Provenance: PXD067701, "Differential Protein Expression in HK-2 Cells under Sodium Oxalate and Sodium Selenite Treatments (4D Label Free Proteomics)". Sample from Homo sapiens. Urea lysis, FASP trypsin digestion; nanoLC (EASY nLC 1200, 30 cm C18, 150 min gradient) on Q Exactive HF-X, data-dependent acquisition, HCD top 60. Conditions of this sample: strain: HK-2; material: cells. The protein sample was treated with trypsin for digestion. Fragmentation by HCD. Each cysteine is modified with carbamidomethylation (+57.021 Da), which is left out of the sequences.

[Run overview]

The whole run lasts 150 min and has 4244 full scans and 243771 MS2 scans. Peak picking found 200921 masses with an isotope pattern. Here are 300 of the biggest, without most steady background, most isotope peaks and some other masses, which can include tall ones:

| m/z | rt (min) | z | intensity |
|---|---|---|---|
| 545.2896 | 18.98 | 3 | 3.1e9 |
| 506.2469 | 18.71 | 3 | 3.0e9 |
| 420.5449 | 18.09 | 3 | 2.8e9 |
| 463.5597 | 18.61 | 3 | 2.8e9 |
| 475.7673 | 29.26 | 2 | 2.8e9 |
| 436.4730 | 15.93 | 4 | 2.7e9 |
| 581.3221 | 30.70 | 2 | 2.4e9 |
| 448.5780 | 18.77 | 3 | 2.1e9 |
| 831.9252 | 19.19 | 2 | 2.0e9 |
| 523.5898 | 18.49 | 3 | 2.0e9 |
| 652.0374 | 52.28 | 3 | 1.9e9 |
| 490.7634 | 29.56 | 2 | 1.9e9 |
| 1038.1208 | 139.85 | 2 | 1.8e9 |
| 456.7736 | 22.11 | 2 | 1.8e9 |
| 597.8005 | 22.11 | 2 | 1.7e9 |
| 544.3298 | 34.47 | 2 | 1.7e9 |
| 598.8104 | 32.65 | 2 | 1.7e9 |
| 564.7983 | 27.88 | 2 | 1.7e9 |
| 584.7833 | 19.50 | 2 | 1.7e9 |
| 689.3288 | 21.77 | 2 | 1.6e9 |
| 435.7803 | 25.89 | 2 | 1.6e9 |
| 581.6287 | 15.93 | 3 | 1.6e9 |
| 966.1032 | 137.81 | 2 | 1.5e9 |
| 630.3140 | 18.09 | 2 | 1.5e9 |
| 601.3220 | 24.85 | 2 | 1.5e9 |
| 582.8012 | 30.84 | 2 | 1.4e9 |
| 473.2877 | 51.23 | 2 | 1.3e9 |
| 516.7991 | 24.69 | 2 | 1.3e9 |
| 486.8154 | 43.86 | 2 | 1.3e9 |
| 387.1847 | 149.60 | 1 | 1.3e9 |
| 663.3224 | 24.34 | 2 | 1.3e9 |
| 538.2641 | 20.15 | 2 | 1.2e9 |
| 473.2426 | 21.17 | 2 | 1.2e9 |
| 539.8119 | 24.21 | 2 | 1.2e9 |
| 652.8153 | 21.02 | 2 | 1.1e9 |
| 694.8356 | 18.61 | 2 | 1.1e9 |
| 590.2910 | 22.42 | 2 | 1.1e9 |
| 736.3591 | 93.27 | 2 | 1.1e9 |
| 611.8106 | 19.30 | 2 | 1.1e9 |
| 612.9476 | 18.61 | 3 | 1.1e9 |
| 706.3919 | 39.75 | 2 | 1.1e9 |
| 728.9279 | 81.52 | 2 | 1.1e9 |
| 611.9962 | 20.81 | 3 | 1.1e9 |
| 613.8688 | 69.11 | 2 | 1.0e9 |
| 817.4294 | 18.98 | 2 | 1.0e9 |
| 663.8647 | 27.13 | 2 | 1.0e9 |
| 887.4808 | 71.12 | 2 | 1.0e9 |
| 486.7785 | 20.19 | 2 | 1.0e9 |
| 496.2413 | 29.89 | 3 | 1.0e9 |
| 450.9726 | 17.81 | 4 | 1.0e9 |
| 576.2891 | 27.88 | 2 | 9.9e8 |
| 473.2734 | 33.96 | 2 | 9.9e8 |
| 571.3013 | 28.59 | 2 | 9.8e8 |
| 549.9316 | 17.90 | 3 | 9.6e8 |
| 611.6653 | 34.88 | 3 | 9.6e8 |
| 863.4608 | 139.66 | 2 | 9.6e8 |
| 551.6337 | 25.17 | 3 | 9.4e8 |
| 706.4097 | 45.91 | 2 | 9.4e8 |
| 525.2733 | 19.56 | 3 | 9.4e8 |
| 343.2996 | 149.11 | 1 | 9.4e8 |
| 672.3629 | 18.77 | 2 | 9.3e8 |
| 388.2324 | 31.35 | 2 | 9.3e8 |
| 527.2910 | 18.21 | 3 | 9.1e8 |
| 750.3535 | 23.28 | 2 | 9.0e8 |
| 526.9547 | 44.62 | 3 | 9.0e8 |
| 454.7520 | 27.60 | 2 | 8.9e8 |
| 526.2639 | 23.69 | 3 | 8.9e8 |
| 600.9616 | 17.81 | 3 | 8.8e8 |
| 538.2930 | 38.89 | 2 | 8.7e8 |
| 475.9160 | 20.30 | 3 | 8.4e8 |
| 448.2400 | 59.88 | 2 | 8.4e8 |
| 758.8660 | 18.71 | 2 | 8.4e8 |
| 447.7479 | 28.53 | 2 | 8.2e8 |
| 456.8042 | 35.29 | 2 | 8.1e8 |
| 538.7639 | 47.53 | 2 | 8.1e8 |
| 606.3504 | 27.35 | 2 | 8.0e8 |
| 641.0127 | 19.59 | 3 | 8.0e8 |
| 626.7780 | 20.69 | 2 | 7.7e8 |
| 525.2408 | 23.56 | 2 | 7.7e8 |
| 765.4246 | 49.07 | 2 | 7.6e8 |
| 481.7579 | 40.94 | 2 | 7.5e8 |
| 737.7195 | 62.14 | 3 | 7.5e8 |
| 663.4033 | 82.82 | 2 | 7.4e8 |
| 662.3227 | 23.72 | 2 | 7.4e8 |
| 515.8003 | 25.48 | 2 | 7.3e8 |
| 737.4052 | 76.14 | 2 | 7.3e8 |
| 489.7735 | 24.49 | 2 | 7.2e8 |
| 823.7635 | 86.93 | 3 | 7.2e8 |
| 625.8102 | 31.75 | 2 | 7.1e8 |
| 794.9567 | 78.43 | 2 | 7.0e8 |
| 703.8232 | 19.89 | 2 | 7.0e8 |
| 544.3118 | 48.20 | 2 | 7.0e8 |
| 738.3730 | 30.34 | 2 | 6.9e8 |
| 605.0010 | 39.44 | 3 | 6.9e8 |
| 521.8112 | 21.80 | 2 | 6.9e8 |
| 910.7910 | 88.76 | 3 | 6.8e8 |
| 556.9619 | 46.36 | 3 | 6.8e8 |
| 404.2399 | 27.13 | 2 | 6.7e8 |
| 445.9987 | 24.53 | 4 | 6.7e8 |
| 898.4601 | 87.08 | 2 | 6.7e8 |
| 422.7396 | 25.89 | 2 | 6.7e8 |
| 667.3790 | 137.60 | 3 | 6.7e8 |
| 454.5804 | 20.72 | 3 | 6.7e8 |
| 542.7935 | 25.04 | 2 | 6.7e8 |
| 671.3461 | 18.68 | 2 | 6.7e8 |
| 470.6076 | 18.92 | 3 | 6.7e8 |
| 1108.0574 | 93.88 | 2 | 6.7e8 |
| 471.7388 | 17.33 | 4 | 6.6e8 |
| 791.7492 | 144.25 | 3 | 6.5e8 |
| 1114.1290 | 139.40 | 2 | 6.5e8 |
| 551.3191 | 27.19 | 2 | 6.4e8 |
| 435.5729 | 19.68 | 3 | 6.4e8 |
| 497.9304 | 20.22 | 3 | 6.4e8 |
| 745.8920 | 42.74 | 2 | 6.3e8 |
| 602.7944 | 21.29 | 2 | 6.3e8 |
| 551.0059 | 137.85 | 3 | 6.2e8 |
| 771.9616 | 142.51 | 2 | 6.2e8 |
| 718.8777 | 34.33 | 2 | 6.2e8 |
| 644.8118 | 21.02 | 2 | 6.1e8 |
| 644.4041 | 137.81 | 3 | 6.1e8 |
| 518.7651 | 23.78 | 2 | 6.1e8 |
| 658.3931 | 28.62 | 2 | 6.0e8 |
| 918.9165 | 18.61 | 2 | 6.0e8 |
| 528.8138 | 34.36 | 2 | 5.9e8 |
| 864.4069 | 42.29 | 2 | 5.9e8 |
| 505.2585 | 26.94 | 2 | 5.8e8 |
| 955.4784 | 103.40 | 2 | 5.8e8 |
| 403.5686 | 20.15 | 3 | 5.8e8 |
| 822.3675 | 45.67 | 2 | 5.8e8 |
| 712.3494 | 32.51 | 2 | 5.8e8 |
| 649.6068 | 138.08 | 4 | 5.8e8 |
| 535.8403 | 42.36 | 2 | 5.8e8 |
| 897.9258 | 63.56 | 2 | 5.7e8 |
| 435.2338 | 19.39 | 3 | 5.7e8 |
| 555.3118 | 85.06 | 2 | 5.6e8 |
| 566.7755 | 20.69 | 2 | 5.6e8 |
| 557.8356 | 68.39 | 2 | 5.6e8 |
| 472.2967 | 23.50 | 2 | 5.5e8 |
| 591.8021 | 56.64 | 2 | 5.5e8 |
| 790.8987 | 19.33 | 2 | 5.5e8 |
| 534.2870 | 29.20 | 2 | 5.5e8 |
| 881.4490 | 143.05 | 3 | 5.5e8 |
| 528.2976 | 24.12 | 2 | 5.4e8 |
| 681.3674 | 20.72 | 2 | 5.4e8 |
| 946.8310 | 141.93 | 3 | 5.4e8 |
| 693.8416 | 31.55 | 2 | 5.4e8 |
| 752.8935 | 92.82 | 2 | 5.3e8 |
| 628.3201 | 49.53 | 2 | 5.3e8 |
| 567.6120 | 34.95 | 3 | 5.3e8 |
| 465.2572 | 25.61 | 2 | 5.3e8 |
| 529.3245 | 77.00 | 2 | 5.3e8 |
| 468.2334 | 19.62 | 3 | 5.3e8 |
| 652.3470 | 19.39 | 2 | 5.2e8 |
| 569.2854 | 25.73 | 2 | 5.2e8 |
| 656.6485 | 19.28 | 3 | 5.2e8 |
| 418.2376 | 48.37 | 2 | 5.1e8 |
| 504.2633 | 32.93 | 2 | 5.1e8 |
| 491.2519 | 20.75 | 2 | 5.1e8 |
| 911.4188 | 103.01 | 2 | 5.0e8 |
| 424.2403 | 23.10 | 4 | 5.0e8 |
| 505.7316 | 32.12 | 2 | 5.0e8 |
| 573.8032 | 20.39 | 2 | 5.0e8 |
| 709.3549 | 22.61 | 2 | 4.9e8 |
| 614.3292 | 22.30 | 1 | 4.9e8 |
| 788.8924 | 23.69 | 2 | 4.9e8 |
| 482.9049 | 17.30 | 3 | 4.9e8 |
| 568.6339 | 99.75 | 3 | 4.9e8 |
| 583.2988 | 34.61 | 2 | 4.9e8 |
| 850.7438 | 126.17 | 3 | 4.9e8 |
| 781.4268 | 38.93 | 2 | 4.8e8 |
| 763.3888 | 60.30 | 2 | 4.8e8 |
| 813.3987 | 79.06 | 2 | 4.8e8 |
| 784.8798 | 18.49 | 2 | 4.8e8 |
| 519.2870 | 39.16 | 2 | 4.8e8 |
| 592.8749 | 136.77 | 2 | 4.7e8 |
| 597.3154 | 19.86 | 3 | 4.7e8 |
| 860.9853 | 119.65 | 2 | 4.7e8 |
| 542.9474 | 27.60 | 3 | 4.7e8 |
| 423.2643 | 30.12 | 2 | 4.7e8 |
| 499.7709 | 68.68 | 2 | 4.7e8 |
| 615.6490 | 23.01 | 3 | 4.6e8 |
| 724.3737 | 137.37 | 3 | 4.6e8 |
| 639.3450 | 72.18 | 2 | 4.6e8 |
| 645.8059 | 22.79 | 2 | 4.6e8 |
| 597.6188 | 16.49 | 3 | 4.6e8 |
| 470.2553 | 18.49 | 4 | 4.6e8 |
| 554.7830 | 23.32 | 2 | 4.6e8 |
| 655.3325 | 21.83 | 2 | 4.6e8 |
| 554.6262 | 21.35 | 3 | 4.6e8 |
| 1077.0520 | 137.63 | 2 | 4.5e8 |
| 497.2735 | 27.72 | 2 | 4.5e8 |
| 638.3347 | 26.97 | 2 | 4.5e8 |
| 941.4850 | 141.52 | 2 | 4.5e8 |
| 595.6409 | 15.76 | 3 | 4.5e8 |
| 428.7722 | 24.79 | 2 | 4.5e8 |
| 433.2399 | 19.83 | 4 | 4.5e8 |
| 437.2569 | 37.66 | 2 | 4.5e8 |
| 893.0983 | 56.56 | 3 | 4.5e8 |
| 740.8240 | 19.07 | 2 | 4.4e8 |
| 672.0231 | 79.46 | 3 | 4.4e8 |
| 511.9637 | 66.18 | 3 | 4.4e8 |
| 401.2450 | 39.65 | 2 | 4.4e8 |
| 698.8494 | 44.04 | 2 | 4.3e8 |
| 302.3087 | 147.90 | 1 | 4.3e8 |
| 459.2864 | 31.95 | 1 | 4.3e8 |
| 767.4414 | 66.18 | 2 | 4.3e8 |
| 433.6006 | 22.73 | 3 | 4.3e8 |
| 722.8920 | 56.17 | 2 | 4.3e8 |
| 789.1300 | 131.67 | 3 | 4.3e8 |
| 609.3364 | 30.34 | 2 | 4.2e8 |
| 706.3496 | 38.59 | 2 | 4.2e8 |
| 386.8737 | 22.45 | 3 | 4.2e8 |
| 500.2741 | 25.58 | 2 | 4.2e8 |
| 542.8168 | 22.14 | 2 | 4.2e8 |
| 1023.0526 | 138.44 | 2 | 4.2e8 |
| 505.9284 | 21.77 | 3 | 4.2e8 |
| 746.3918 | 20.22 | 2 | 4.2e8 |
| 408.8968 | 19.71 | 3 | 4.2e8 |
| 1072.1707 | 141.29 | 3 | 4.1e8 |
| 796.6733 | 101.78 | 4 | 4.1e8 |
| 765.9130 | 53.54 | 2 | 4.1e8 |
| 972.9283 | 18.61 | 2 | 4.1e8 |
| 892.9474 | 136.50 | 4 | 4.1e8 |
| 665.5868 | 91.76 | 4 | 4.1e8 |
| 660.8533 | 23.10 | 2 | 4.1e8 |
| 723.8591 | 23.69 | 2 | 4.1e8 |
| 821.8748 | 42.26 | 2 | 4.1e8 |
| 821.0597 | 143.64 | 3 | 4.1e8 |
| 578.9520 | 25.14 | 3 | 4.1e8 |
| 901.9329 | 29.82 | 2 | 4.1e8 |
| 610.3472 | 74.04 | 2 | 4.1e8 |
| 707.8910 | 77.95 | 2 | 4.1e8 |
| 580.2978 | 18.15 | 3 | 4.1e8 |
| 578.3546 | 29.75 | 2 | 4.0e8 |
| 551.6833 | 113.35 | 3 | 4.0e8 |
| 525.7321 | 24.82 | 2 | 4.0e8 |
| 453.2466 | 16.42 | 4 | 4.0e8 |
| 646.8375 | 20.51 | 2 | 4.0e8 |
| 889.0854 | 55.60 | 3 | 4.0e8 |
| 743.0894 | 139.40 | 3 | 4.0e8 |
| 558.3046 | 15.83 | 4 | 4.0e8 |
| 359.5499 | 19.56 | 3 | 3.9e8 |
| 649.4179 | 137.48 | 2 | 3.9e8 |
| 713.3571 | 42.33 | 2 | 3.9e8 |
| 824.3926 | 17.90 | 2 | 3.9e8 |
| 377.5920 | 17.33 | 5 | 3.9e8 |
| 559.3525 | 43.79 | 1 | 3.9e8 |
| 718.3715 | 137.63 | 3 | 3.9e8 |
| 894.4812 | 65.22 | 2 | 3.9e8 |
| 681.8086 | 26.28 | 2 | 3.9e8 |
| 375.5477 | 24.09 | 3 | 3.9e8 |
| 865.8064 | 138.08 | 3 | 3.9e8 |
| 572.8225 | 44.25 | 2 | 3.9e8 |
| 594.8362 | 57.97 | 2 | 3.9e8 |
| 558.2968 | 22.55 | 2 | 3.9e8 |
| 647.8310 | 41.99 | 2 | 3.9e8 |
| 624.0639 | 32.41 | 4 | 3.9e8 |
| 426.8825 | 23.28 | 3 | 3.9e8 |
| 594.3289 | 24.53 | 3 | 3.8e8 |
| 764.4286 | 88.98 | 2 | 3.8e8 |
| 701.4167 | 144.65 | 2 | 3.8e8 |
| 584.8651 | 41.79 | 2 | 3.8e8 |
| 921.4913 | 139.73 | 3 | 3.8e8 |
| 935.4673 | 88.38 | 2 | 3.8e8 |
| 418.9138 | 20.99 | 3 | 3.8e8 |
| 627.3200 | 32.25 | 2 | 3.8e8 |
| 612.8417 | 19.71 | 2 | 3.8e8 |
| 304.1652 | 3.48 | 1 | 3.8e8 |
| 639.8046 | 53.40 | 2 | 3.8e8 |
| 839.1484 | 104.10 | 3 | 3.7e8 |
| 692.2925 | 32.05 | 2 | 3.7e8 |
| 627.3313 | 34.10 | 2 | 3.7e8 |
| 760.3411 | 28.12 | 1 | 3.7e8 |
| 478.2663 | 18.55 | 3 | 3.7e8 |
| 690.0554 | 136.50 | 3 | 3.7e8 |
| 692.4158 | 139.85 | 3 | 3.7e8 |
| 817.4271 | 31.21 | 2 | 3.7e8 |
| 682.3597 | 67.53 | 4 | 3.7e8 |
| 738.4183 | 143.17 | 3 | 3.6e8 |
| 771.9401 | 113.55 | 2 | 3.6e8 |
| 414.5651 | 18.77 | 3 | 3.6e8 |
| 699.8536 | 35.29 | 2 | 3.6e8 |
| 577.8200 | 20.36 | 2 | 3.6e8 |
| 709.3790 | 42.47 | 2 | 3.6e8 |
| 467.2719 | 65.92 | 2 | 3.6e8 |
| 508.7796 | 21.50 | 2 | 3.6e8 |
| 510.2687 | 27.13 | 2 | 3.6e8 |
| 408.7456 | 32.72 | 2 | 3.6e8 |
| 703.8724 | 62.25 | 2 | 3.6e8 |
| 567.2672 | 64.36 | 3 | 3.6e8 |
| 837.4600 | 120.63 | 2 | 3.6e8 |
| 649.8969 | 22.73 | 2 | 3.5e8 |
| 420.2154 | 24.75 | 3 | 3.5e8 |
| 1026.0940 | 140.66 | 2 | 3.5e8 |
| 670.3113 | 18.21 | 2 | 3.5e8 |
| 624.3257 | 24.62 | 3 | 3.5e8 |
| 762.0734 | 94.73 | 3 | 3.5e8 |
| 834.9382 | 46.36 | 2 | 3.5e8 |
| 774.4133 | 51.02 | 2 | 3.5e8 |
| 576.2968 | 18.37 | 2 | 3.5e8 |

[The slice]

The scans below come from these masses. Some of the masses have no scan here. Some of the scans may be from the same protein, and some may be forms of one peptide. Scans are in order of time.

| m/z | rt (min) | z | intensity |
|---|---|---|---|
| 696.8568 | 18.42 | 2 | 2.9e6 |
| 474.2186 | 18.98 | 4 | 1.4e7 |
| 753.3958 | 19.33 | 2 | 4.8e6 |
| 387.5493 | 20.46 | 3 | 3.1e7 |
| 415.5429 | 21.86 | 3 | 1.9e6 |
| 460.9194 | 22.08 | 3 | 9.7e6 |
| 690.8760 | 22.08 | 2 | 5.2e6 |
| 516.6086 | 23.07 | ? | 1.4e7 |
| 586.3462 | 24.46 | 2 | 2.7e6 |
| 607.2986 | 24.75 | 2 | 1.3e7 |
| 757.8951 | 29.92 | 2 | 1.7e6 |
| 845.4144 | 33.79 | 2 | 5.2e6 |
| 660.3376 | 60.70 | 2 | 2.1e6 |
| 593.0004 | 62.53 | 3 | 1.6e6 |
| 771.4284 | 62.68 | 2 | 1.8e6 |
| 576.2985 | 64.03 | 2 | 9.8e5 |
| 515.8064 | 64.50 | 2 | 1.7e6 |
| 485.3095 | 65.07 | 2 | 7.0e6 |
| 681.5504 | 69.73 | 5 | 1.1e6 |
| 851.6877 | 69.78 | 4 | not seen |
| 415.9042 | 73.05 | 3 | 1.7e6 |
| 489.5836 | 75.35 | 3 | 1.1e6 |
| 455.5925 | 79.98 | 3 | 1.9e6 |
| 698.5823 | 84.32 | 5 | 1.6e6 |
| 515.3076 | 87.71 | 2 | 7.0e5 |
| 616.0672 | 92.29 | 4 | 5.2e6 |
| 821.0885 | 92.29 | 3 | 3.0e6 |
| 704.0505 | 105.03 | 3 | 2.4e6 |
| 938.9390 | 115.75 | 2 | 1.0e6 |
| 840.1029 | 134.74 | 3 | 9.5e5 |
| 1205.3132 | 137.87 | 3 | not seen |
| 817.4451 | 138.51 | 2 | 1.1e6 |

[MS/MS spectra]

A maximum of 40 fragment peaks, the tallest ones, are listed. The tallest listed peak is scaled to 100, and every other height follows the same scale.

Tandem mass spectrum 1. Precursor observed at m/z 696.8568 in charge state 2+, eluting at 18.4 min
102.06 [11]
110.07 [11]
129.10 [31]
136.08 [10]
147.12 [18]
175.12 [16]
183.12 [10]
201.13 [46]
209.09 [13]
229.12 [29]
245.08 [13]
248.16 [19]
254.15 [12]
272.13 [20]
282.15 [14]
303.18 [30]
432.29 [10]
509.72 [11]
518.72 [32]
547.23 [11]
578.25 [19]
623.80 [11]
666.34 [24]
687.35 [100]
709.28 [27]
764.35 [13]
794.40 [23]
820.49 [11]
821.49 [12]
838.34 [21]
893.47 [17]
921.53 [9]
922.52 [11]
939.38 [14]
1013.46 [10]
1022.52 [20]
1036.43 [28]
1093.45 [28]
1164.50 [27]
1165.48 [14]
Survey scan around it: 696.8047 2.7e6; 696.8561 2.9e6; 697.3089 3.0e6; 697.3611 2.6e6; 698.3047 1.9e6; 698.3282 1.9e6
Marked peaks:
- imm E, 102.06
- imm H, 110.07
- a2, 129.10
- y1, 175.12
- b3, 272.13
- y6, 666.34
- y7, 794.40
- y8, 893.47
- y9, 1022.52
Candidate: GVDVEVQGPHEAR [confident]

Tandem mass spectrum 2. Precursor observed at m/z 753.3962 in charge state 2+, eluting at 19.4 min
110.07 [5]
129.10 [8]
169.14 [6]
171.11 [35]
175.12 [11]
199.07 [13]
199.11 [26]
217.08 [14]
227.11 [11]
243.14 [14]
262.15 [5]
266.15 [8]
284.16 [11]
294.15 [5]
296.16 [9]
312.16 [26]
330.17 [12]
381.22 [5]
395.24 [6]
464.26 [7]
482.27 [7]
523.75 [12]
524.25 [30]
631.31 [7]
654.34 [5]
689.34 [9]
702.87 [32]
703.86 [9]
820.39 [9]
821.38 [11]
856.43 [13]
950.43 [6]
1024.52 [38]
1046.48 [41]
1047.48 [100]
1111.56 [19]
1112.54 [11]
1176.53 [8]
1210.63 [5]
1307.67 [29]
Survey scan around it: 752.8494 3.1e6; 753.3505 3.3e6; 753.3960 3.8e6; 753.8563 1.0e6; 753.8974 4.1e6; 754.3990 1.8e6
Marked peaks:
- a2, 171.11
- y1, 175.12
- b2, 199.11
- int(PAP), 266.15
- int(PVS), 284.16
- b3, 296.16
- int(PPVS), 381.22
- b4, 395.24
- b5-H2O, 464.26
- b5, 482.27
- y5, 631.31
- y12++, 654.34
- y13++, 702.87
- y7, 856.43
- y9, 1024.52
- y10, 1111.56
- y11, 1210.63
- y12, 1307.67
Candidate: TPPVSPAPQPTEER [confident]

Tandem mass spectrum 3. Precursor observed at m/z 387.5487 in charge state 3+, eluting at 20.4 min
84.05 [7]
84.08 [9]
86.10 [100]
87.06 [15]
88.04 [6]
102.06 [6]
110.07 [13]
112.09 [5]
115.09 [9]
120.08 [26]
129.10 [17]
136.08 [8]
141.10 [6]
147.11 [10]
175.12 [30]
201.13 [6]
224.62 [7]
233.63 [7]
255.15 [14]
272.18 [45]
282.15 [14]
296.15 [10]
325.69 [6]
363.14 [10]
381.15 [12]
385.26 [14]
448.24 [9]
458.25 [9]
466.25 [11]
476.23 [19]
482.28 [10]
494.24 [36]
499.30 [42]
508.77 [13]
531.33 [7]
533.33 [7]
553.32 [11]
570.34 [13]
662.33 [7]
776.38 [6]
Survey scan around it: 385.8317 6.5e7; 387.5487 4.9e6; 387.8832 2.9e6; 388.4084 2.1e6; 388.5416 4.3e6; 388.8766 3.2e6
Marked peaks:
- imm E-H2O, 84.05
- imm L/I, 86.10
- imm N, 87.06
- a1, 102.06
- imm H, 110.07
- imm R-NH3, 112.09
- y1, 175.12
- y2-NH3, 255.15
- y2, 272.18
- b6++, 296.15
- y6-NH3++, 325.69
- b4-H2O, 363.14
- b4, 381.15
- y3, 385.26
- a5, 466.25
- b5-H2O, 476.23
- y4-NH3, 482.28
- b5, 494.24
- y4, 499.30
- y5-NH3, 553.32
- y5, 570.34
- b7, 662.33
- b8, 776.38
Candidate: EGHGLPANLPR [confident]

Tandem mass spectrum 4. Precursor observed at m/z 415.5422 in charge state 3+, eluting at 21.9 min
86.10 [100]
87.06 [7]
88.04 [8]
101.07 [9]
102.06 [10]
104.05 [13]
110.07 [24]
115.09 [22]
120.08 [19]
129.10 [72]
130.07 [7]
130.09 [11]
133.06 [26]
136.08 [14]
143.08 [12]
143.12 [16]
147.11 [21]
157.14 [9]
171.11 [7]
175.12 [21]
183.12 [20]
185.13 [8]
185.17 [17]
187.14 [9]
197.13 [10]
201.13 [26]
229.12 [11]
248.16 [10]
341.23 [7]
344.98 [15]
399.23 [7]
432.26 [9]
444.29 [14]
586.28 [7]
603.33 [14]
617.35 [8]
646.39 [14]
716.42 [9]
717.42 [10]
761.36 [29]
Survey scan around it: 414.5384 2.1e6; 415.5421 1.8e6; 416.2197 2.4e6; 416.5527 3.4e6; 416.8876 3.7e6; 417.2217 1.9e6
Marked peaks: no ion series assigned
Candidate: unidentified

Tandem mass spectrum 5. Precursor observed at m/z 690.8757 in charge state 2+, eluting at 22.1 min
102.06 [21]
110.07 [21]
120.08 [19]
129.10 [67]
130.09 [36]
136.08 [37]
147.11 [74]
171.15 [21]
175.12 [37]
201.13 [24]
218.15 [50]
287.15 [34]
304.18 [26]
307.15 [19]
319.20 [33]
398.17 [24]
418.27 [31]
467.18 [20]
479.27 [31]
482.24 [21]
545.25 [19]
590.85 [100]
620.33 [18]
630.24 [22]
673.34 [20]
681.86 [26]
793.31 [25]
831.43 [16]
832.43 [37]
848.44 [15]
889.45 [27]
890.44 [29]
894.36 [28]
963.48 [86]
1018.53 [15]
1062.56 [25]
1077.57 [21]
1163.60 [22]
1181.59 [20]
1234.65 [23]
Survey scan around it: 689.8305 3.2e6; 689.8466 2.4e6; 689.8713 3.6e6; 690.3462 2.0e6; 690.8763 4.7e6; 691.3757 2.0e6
Marked peaks:
- imm F, 120.08
- y1-H2O, 129.10
- y1-NH3, 130.09
- imm Y, 136.08
- y1, 147.11
- y2-NH3, 201.13
- y2, 218.15
- b2-NH3, 287.15
- b2, 304.18
- y3, 319.20
- y4, 418.27
- b8++, 482.24
- b7-NH3, 831.43
- b8, 963.48
- b9, 1062.56
- y10, 1077.57
- b10, 1163.60
Candidate: FRPGQYVDVTAK [confident]

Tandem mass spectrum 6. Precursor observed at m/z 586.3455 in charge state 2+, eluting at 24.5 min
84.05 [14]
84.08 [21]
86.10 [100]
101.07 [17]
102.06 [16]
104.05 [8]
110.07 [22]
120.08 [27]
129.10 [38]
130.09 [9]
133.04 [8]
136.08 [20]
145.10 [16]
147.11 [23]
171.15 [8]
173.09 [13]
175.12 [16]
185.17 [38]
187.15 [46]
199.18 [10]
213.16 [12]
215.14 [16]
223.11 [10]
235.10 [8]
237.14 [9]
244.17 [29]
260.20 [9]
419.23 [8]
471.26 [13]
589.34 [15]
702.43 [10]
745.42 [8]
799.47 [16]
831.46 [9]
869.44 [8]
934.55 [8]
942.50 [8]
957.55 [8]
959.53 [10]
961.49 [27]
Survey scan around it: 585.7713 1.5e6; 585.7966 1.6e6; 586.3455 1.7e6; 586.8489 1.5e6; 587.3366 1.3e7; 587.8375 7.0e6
Marked peaks:
- imm Q-NH3, 84.05
- imm K-NH3, 84.08
- imm L/I, 86.10
- imm Q, 101.07
- y1-H2O, 129.10
- y1-NH3, 130.09
- y1, 147.11
- a2, 187.15
- b2, 215.14
- a3, 244.17
- y2, 260.20
- y5, 589.34
- y6, 702.43
- y7, 799.47
- y9, 957.55
Candidate: ITGTPLQNSLK [leaning]; or LTGTPIQNSLK [doubtful]

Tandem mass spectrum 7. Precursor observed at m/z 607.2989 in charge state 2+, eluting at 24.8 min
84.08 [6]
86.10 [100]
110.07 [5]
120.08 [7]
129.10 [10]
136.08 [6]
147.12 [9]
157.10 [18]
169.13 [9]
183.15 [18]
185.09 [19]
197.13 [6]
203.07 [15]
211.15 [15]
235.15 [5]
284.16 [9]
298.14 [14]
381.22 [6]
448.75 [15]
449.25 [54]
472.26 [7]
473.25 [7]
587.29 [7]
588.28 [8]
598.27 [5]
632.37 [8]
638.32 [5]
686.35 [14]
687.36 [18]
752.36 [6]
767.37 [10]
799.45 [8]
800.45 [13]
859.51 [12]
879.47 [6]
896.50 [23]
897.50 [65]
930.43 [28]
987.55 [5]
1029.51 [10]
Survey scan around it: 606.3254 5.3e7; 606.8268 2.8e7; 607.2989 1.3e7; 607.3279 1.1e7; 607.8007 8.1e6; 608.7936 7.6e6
Marked peaks:
- imm K-NH3, 84.08
- imm F, 120.08
- y1-H2O, 129.10
- imm Y, 136.08
- y1, 147.12
- a2, 157.10
- b2, 185.09
- b3, 284.16
- y3, 381.22
- y6, 638.32
- y7, 767.37
- y8, 930.43
- y9, 1029.51
Candidate: SPVYEDAASFK [confident]

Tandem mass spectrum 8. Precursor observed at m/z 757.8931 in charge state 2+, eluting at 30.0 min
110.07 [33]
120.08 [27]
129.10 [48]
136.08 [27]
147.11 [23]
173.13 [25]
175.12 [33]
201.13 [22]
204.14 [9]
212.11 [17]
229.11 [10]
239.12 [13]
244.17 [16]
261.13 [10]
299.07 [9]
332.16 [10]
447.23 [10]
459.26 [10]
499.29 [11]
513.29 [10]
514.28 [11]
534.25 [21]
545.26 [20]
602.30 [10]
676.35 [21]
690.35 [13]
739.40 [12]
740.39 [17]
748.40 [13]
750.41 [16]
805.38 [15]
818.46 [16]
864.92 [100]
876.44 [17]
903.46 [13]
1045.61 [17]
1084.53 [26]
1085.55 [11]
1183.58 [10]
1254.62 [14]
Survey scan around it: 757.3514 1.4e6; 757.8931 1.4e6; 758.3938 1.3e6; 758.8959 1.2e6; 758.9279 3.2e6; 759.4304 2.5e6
Marked peaks:
- imm Y, 136.08
- y1, 175.12
- b2, 261.13
- b3, 332.16
- y9-NH3++, 534.25
- y12++, 676.35
- y9, 1084.53
- y10, 1183.58
- y11, 1254.62
Candidate: YPAVDEQETPLPR [tentative]

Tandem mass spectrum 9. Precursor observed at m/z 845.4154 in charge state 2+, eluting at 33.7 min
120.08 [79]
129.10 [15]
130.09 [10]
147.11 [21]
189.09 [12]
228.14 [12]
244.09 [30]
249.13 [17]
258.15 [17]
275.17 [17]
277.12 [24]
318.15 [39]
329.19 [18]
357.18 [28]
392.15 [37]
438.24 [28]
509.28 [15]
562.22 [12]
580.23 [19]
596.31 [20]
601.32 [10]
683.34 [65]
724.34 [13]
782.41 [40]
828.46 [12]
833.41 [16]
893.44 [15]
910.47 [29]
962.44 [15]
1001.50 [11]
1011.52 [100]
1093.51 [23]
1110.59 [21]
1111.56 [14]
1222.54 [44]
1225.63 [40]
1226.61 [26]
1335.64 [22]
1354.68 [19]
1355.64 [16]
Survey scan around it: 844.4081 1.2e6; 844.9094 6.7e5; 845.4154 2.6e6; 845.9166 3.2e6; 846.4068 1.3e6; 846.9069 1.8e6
Marked peaks:
- imm F, 120.08
- y1-H2O, 129.10
- y1-NH3, 130.09
- y1, 147.11
- b2, 189.09
- int(QV), 228.14
- int(TF), 249.13
- y2-NH3, 258.15
- y2, 275.17
- int(FE), 277.12
- b3-H2O, 318.15
- int(VTQ), 329.19
- int(FED), 392.15
- y3, 438.24
- y4, 509.28
- b5-H2O, 562.22
- b5, 580.23
- y5, 596.31
- y6, 683.34
- y7, 782.41
- y8-NH3, 893.44
- y8, 910.47
- y9, 1011.52
- y10, 1110.59
- y11, 1225.63
- y12, 1354.68
Candidate: STFEDVTQVSSAYQK [confident]

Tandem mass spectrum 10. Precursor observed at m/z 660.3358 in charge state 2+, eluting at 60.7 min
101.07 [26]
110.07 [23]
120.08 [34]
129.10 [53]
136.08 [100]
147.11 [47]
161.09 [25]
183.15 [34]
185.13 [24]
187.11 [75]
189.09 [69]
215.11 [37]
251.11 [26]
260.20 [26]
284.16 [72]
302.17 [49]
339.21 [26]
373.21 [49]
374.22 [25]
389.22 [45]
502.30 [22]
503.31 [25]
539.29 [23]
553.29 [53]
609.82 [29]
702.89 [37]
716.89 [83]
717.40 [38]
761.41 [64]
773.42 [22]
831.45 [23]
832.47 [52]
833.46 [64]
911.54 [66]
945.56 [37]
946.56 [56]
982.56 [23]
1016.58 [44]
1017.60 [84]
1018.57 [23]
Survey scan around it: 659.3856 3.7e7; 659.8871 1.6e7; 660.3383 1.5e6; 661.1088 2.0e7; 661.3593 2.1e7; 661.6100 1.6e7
Marked peaks: no ion series assigned
Candidate: no confident match

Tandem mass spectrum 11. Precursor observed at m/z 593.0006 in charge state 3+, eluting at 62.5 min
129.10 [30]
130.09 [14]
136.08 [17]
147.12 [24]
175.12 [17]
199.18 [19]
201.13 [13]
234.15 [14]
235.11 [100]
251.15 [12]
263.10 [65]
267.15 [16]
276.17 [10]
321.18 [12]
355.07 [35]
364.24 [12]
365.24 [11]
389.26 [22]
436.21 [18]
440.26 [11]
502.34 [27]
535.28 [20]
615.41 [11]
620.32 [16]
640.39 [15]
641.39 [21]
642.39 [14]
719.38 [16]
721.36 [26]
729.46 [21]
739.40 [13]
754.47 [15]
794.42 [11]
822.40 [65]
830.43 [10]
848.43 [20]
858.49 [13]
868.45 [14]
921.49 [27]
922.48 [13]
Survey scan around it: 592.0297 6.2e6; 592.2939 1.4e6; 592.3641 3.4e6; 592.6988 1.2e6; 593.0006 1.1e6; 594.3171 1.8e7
Marked peaks:
- y1, 175.12
- y2, 276.17
- y6++, 365.24
- y4, 502.34
- y5, 615.41
- b6, 620.32
- b7, 719.38
- y6, 729.46
- b8, 848.43
- y7, 858.49
Candidate: HPNITGVEAENLLLTR [confident]

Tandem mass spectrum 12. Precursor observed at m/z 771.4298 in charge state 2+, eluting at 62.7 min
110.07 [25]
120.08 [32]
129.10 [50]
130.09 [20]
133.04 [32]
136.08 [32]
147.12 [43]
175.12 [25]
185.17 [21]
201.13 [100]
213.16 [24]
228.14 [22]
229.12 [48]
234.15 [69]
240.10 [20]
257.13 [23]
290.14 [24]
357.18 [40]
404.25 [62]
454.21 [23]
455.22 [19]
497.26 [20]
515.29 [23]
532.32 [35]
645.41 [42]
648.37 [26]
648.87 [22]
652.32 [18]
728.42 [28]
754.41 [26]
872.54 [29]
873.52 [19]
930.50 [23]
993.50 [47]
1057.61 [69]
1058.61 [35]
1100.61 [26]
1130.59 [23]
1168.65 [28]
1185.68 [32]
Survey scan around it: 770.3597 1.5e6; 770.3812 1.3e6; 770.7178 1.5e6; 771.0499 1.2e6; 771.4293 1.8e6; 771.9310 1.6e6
Marked peaks:
- y1-H2O, 129.10
- y1-NH3, 130.09
- y1, 147.12
- a2, 201.13
- int(NL), 228.14
- b2, 229.12
- y2, 234.15
- int(QQ), 257.13
- b3, 357.18
- y4, 404.25
- y5-NH3, 515.29
- y5, 532.32
- y6, 645.41
- y12-H2O++, 648.37
- b6-H2O, 652.32
- y8, 872.54
- b9-NH3, 993.50
- y10, 1057.61
- y11-NH3, 1168.65
- y11, 1185.68
Candidate: DLQQGQNLLQGLSK [fairly confident]

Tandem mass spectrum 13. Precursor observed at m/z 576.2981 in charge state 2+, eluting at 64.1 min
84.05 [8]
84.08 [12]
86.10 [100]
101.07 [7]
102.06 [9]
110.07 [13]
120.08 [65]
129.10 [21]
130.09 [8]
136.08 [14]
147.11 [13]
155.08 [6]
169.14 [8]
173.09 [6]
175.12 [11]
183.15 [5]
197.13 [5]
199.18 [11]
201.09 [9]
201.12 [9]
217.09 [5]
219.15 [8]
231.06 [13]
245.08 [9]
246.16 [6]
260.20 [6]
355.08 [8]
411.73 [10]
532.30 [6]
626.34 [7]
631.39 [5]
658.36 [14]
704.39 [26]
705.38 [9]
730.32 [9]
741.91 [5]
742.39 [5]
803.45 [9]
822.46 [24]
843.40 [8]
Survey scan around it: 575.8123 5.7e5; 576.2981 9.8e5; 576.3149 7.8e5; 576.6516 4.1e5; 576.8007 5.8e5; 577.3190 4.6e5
Marked peaks:
- imm Q-NH3, 84.05
- imm K-NH3, 84.08
- imm Q, 101.07
- imm F, 120.08
- y1-H2O, 129.10
- y1-NH3, 130.09
- y1, 147.11
- b2, 231.06
- y7++, 411.73
- y5, 626.34
- y7, 822.46
Candidate: DDVPVQGFFK [leaning]

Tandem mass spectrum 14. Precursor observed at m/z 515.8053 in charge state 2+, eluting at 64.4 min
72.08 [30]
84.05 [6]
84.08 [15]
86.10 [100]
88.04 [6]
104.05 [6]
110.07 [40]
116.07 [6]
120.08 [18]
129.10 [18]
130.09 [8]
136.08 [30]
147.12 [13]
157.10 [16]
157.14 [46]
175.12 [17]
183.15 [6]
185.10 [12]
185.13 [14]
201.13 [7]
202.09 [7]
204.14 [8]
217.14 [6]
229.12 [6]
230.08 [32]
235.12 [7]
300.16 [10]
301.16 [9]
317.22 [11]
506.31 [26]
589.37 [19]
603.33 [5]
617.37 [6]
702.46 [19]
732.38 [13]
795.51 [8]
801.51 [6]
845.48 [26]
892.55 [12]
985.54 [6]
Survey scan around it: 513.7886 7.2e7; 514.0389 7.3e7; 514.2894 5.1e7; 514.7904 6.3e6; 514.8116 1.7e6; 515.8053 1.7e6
Marked peaks:
- imm V, 72.08
- imm L/I, 86.10
- a1, 88.04
- y1, 175.12
- a2, 202.09
- b2, 230.08
- a3, 301.16
- y5, 589.37
- y6, 702.46
Candidate: DNVLTLSLR [confident]

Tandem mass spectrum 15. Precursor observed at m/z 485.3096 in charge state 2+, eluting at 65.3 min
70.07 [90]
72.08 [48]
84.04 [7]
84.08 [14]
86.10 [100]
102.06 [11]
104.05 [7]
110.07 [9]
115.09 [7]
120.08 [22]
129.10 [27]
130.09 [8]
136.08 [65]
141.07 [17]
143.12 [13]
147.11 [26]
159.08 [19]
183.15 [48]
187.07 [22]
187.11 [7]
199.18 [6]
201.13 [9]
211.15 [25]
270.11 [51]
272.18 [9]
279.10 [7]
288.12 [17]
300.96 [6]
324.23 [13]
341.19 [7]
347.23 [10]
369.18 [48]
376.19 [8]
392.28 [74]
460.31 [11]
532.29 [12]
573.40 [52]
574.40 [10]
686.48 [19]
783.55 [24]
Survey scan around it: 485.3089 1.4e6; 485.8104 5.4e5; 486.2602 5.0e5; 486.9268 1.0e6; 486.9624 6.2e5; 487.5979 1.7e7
Marked peaks:
- imm P, 70.07
- imm K-NH3, 84.08
- imm L/I, 86.10
- y1-H2O, 129.10
- y1-NH3, 130.09
- y1, 147.11
- a2, 159.08
- int(PI-CO), 183.15
- b2, 187.07
- int(IS), 201.13
- int(PI), 211.15
- int(PIL), 324.23
- y3, 347.23
- y7++, 392.28
- y4, 460.31
- y5, 573.40
- y6, 686.48
- y7, 783.55
Candidate: ADPILISLK [confident]

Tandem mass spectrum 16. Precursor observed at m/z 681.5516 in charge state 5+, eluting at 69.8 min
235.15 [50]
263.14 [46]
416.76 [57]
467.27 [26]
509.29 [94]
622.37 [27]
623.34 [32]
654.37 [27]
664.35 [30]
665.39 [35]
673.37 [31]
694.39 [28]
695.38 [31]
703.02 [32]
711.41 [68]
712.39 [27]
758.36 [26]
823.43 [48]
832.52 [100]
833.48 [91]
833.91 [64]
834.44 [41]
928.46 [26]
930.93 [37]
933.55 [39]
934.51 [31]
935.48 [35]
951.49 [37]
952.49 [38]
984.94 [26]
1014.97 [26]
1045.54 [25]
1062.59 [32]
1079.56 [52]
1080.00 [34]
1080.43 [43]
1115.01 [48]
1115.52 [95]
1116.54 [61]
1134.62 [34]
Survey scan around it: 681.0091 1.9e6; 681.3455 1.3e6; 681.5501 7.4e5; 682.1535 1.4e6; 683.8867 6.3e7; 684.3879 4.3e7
Marked peaks:
- y7++, 416.76
- y4, 509.29
- y5, 622.37
- y7, 832.52
- b15++, 930.93
- y8, 933.55
- b17++, 1014.97
- y9, 1062.59
- b19++, 1115.01
- b19++ M+1, 1115.52
Candidate: LFEDLKEDDKTHEMEPAEAIETPLLPHQK [fairly confident]

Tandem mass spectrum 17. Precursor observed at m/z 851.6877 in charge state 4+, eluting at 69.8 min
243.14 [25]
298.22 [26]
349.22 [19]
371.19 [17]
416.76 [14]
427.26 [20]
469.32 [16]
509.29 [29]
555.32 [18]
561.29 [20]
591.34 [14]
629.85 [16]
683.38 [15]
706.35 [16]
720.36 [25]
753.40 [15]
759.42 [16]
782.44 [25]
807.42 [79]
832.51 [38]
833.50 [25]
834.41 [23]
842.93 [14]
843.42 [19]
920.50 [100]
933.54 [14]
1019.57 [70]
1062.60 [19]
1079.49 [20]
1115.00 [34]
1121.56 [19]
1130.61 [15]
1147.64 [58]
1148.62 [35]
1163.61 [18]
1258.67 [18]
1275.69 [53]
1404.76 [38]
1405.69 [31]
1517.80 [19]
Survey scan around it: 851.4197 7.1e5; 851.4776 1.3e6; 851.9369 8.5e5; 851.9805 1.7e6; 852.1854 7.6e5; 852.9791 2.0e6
The same neutral mass as scan 16, in a different charge state and at about the same time. The peaks in common include scan 16's b19++, y4, y7, y7++, y8 and y9.
Marked peaks:
- y7++, 416.76
- y4, 509.29
- y7, 832.51
- y8, 933.54
- y9, 1062.60
- b18++, 1079.49
- b19++, 1115.00
Candidate: LFEDLKEDDKTHEMEPAEAIETPLLPHQK [tentative]
Looks chimeric with: AILEQQVLSEELTTK, charge 2, m/z 851.48; its peaks: b6 683.38, b7 782.44, y7 807.42, y9 1019.57, y11 1275.69, y13 1517.80

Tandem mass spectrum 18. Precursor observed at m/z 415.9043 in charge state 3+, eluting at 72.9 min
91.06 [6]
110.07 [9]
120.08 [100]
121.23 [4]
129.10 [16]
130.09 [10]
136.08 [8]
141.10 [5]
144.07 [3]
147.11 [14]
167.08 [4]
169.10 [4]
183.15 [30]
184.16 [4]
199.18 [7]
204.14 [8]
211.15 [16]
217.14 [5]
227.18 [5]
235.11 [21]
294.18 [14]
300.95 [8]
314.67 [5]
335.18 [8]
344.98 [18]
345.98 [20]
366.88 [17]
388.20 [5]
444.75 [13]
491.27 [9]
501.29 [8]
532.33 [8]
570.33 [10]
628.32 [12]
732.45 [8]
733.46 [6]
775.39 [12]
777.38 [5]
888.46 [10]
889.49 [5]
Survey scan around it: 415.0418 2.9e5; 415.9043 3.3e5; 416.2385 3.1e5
Marked peaks:
- imm H, 110.07
- imm F, 120.08
- y1-H2O, 129.10
- y1-NH3, 130.09
- y1, 147.11
- int(PI-CO), 183.15
- int(II-CO), 199.18
- y2, 204.14
- int(PI), 211.15
- a2, 217.14
- int(II), 227.18
- y6++, 314.67
- y3, 335.18
- y10+++, 366.88
- y7++, 388.20
- y8++, 444.75
- y5, 491.27
- y9++, 501.29
- y6, 628.32
- y7, 775.39
- y8, 888.46
Candidate: FPIIFHGVMGK [confident]

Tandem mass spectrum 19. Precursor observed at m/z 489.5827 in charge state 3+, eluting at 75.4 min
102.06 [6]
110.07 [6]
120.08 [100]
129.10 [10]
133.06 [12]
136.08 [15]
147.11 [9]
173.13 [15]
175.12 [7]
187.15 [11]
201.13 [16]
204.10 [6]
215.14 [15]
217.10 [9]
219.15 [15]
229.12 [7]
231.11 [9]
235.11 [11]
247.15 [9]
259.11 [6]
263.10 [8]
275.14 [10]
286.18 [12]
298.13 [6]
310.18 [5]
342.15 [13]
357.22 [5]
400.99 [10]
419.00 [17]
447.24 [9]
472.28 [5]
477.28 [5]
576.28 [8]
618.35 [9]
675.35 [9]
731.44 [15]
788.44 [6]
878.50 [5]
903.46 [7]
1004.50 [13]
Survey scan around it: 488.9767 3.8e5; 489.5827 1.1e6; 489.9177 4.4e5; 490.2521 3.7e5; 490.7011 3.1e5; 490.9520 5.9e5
Marked peaks:
- imm E, 102.06
- imm H, 110.07
- imm F, 120.08
- y1-H2O, 129.10
- imm Y, 136.08
- y1, 147.11
- int(SL-CO), 173.13
- int(LT-CO), 187.15
- int(SL), 201.13
- int(LT), 215.14
- a2, 235.11
- b2, 263.10
- y2, 310.18
- y3, 447.24
- y4, 576.28
- y5, 675.35
- y6, 788.44
- y7, 903.46
Candidate: FDSLTDLVEHYK [confident]

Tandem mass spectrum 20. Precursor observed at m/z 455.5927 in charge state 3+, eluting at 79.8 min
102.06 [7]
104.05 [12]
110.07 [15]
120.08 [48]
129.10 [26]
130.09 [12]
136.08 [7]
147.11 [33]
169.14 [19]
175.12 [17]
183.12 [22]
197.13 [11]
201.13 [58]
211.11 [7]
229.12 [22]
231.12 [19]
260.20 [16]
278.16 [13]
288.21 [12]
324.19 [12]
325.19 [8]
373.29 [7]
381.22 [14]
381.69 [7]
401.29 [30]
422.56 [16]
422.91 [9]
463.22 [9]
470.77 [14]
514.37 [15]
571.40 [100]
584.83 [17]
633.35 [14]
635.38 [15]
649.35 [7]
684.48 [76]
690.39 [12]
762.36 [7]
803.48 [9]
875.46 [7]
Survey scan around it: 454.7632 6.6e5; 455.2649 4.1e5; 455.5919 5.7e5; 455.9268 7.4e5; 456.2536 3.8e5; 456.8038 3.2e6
Marked peaks:
- imm M, 104.05
- imm H, 110.07
- y1-H2O, 129.10
- y1-NH3, 130.09
- y1, 147.11
- a2, 169.14
- b2, 197.13
- y2, 278.16
- int(PPMH), 463.22
- y8++, 470.77
- y10++, 584.83
- y11++, 633.35
- y6, 690.39
- y7, 803.48
Candidate: VPPMHLADILMK [confident]

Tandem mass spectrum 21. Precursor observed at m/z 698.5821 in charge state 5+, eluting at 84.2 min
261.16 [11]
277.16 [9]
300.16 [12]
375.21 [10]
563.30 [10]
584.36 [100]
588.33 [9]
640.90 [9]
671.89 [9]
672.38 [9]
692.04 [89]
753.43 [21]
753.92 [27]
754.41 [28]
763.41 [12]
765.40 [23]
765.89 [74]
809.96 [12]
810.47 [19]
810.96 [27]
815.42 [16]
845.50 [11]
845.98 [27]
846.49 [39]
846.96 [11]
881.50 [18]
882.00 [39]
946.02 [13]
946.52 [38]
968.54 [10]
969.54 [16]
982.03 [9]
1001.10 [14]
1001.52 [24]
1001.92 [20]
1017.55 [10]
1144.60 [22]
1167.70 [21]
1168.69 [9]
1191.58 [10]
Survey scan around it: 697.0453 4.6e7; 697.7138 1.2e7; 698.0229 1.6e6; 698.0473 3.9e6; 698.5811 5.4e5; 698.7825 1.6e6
Marked peaks:
- b2, 261.16
- b3, 375.21
- y21+++, 763.41
- y21++, 1144.60
Candidate: IFNITDNAAIKPGTPLYAAHFRPGQYVDVTAK [tentative]

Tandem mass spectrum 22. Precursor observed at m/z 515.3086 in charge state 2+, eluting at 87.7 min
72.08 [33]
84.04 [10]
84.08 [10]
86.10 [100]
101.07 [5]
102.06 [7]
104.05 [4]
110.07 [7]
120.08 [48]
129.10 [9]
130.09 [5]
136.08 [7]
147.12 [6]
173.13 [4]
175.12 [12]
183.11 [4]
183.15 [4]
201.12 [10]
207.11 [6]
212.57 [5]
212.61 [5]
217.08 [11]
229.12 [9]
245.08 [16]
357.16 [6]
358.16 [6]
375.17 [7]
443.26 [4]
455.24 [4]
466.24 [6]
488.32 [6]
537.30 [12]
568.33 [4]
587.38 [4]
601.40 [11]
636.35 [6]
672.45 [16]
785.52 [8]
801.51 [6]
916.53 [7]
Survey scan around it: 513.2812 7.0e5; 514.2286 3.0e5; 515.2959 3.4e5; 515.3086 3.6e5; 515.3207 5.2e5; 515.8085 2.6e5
Marked peaks:
- imm E-H2O, 84.04
- imm L/I, 86.10
- imm E, 102.06
- y1, 175.12
- int(LS-H2O), 183.11
- int(LS), 201.12
- a2, 217.08
- b2, 245.08
- b3, 358.16
- y4, 488.32
- y5, 601.40
- y6, 672.45
- y7, 785.52
Candidate: DELALLSLR [confident]

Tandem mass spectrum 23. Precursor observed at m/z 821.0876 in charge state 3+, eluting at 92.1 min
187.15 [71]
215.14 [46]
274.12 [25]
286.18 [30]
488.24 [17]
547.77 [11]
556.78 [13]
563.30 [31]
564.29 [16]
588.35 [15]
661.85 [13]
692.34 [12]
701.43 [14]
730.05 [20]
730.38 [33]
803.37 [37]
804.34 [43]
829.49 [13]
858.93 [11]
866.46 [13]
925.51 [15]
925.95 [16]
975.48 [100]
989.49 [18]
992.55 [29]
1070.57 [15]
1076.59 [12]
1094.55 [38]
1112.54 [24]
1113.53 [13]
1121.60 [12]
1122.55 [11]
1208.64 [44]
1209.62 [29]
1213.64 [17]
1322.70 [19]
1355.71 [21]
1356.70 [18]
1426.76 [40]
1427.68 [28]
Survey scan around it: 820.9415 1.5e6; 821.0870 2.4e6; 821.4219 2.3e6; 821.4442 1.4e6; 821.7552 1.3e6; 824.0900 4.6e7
Marked peaks:
- b2, 274.12
- y8++, 488.24
- y9-H2O++, 547.77
- y5, 563.30
- y6, 692.34
- y18+++, 730.05
- y18+++ M+1, 730.38
- y14-H2O++, 858.93
- y8, 975.48
- y16++, 989.49
- y9, 1112.54
Candidate: LCPLKDEPWPIHPWEPGSFR [fairly confident]

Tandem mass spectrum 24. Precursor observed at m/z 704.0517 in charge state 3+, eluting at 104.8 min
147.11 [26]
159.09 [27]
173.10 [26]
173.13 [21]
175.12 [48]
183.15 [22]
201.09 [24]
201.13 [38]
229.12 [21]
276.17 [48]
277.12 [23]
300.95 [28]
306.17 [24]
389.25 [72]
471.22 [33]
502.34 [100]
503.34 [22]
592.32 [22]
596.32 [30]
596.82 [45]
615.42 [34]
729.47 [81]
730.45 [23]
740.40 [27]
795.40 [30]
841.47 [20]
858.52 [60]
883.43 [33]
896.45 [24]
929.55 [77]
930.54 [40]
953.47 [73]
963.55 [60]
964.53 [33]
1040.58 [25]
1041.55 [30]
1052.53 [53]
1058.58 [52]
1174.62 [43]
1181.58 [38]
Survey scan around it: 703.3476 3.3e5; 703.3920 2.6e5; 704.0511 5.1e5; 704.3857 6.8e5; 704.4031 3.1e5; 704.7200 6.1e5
Compared with scan 11, this peptide measures about 333.15 Da heavier. Recurring here: scan 11's y1, y2, y4, y5 and y6. Shifted by that mass: that scan's b6 to 953.47 (b8 here), b7 to 1052.53 (b9 here), b8 to 1181.58 (b10 here).
Marked peaks:
- imm W, 159.09
- y1, 175.12
- int(EA), 201.09
- int(VE), 229.12
- y2, 276.17
- a2, 306.17
- y3, 389.25
- b3, 471.22
- y4, 502.34
- y5, 615.42
- y6, 729.47
- b6, 795.40
- y7-NH3, 841.47
- y7, 858.52
- b7, 896.45
- y8, 929.55
- b8, 953.47
- y9-H2O, 1040.58
- y9-NH3, 1041.55
- b9, 1052.53
- y9, 1058.58
- b10, 1181.58
Candidate: WFHPNITGVEAENLLLTR [confident]

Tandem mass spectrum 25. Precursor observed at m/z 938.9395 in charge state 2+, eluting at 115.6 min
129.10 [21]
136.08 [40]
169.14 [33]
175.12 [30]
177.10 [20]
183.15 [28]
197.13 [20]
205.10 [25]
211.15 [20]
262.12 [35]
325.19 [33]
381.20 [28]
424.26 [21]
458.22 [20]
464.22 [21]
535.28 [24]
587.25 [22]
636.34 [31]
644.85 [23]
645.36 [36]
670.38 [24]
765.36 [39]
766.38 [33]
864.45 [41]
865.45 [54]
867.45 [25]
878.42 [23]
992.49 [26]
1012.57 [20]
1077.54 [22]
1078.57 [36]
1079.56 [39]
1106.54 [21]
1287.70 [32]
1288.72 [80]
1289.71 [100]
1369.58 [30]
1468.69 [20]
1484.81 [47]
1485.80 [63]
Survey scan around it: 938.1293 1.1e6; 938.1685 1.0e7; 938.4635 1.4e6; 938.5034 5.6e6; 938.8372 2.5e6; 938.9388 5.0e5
Marked peaks:
- a2, 177.10
- b2, 205.10
- b3, 262.12
- y4, 464.22
- y12, 1369.58
- y13, 1468.69
Candidate: GFGFVTFENIDDAKDAM [tentative]

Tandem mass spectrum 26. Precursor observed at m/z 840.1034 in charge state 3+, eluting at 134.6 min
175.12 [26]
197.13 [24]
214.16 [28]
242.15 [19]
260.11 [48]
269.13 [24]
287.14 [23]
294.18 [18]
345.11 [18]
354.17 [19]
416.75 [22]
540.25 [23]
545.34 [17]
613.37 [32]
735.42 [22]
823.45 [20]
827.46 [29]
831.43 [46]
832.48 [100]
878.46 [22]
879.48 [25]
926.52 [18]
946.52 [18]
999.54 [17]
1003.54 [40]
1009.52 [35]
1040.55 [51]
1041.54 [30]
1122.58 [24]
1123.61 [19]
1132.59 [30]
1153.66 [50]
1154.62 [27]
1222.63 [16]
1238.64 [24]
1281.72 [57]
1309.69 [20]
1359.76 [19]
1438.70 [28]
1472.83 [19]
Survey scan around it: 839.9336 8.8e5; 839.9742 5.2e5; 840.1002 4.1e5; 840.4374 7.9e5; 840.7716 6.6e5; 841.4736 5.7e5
Marked peaks:
- y1, 175.12
- b2, 260.11
- int(PPV), 294.18
- y6, 735.42
- y7, 832.48
- y8, 946.52
- y9, 1003.54
- y10, 1132.59
Candidate: VCFTYDLFLNLEGNPPVNHLR [fairly confident]

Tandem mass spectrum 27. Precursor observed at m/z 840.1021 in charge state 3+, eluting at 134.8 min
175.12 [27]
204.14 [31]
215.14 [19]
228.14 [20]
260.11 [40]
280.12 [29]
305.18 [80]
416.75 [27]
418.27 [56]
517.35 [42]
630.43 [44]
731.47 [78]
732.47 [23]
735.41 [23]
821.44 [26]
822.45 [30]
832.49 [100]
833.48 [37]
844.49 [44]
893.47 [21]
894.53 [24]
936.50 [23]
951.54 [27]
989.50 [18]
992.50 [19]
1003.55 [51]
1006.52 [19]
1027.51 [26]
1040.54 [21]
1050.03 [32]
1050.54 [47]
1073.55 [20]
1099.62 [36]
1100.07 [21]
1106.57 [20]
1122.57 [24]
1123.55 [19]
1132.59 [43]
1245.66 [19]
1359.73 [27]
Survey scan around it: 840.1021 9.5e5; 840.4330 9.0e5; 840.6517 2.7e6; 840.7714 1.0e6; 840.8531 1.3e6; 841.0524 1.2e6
The same precursor as scan 26 and at about the same time. Shared peaks include scan 26's b2, y1, y6, y7, y9 and y10.
Marked peaks:
- y1, 175.12
- b2, 260.11
- y7++, 416.75
- y6, 735.41
- y7, 832.49
- y9, 1003.55
- y10, 1132.59
- y11, 1245.66
- y12, 1359.73
Candidate: VCFTYDLFLNLEGNPPVNHLR [fairly confident]

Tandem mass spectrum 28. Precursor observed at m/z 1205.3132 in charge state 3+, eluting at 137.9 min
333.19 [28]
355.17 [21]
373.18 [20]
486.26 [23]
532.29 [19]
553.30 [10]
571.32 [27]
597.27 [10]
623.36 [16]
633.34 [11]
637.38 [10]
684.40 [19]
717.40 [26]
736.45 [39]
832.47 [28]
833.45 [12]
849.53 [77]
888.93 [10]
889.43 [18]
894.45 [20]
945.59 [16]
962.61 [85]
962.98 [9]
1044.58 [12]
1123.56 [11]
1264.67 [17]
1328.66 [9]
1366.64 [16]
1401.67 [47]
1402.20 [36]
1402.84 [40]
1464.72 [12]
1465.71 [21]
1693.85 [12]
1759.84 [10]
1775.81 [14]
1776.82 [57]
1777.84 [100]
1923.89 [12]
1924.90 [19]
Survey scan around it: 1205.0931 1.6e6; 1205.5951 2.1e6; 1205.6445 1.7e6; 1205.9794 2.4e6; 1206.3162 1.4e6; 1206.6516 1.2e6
Marked peaks:
- y3, 333.19
- b6-H2O, 553.30
- b6, 571.32
- b7, 684.40
- y7, 717.40
- y10, 1044.58
- y12, 1264.67
Candidate: VLSAEALKPGMLLTGTVSSLEDHGYLVDIGVDGTR [tentative]

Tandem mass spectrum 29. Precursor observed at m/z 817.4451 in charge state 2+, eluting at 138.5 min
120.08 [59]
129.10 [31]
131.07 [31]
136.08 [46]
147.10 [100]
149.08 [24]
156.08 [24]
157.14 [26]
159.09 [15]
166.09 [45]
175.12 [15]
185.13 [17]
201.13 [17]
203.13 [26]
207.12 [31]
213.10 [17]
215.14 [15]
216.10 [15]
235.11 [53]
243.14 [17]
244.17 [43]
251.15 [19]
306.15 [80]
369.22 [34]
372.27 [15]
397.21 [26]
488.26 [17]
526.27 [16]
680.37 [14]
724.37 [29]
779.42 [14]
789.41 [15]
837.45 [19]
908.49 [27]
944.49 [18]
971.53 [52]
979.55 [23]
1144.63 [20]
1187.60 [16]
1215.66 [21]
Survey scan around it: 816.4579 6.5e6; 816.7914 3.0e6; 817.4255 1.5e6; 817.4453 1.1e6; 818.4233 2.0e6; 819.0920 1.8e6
Marked peaks:
- imm F, 120.08
- y1, 166.09
- a2, 207.12
- b2, 235.11
- b3, 306.15
- y9, 944.49
- y12, 1215.66
Candidate: SFAIASLVETGHLAAF [tentative]

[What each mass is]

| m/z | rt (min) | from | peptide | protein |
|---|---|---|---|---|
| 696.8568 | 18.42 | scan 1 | GVDVEVQGPHEAR | MOV10 |
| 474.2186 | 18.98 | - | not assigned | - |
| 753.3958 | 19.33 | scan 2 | TPPVSPAPQPTEER | CTTN |
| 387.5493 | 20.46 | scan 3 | EGHGLPANLPR | EHD2 |
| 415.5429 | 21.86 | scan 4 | not assigned | - |
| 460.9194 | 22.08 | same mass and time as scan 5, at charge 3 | FRPGQYVDVTAK | MRPL3 |
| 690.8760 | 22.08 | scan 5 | FRPGQYVDVTAK | MRPL3 |
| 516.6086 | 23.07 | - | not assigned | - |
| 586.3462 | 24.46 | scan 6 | ITGTPLQNSLK (I or L uncertain) | HLTF (or a close relative) |
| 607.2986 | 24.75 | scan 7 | SPVYEDAASFK | CTTN |
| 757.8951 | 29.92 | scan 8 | YPAVDEQETPLPR (only a guess) | RANBP9, if the peptide is right |
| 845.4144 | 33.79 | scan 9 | STFEDVTQVSSAYQK | CTTN |
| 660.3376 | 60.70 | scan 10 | not assigned | - |
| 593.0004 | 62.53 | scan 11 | HPNITGVEAENLLLTR | PTPN11 |
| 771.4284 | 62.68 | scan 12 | DLQQGQNLLQGLSK | MOV10 |
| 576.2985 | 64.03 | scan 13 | DDVPVQGFFK (uncertain) | PDCD11, if the peptide is right |
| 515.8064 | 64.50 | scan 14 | DNVLTLSLR | PDCD11 |
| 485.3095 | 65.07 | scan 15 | ADPILISLK | CORO1C |
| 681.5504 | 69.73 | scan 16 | LFEDLKEDDKTHEMEPAEAIETPLLPHQK | HLTF |
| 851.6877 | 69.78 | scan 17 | LFEDLKEDDKTHEMEPAEAIETPLLPHQK (uncertain) | HLTF, if the peptide is right |
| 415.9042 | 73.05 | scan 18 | FPIIFHGVMGK | MOV10 |
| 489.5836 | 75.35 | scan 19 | FDSLTDLVEHYK | PTPN11 |
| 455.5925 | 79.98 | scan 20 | VPPMHLADILMK | PDCD11 |
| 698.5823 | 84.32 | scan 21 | IFNITDNAAIKPGTPLYAAHFRPGQYVDVTAK (uncertain) | MRPL3, if the peptide is right |
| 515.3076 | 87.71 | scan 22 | DELALLSLR | PDCD11 |
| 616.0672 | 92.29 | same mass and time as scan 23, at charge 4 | LCPLKDEPWPIHPWEPGSFR | MRPL3 |
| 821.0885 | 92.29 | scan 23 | LCPLKDEPWPIHPWEPGSFR | MRPL3 |
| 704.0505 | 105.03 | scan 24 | WFHPNITGVEAENLLLTR | PTPN11 |
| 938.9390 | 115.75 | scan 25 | GFGFVTFENIDDAKDAM (uncertain) | CIRBP, if the peptide is right |
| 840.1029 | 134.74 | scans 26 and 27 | VCFTYDLFLNLEGNPPVNHLR | MLLT1 |
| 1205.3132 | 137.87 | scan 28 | VLSAEALKPGMLLTGTVSSLEDHGYLVDIGVDGTR (uncertain) | PDCD11, if the peptide is right |
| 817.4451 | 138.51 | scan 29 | SFAIASLVETGHLAAF (only a guess) | PDCD11, if the peptide is right |

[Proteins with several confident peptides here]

- Scans 1, 12 and 18: 3 peptides of Helicase MOV-10 (MOV10, Q9HCE1). These scans cover residues 123-135, 774-784 and 954-967 of its 1003 residues.
- Scans 2, 7 and 9: 3 peptides of Src substrate cortactin (CTTN, Q14247). These scans cover residues 322-336, 401-414 and 418-428 of its 550 residues.
- Scans 5 and 23: 2 peptides of Large ribosomal subunit protein uL3m (MRPL3, P09001). These scans cover residues 77-96 and 198-209 of its 348 residues. Scan 21 may belong here too.
- Scans 6 and 16: 2 peptides of Helicase-like transcription factor (HLTF, Q14527). These scans cover residues 217-245 and 584-594 of its 1009 residues. 1 of the peptides could also come from a close relative. Scan 17 may belong here too.
- Scans 11, 19 and 24: 3 peptides of Tyrosine-protein phosphatase non-receptor type 11 (PTPN11, Q06124). These scans cover residues 6-23 and 187-198 of its 593 residues.
- Scans 14, 20 and 22: 3 peptides of Protein RRP5 homolog (PDCD11, Q14690). These scans cover residues 428-436, 480-491 and 1290-1298 of its 1871 residues. Scans 13, 28 and 29 may belong here too.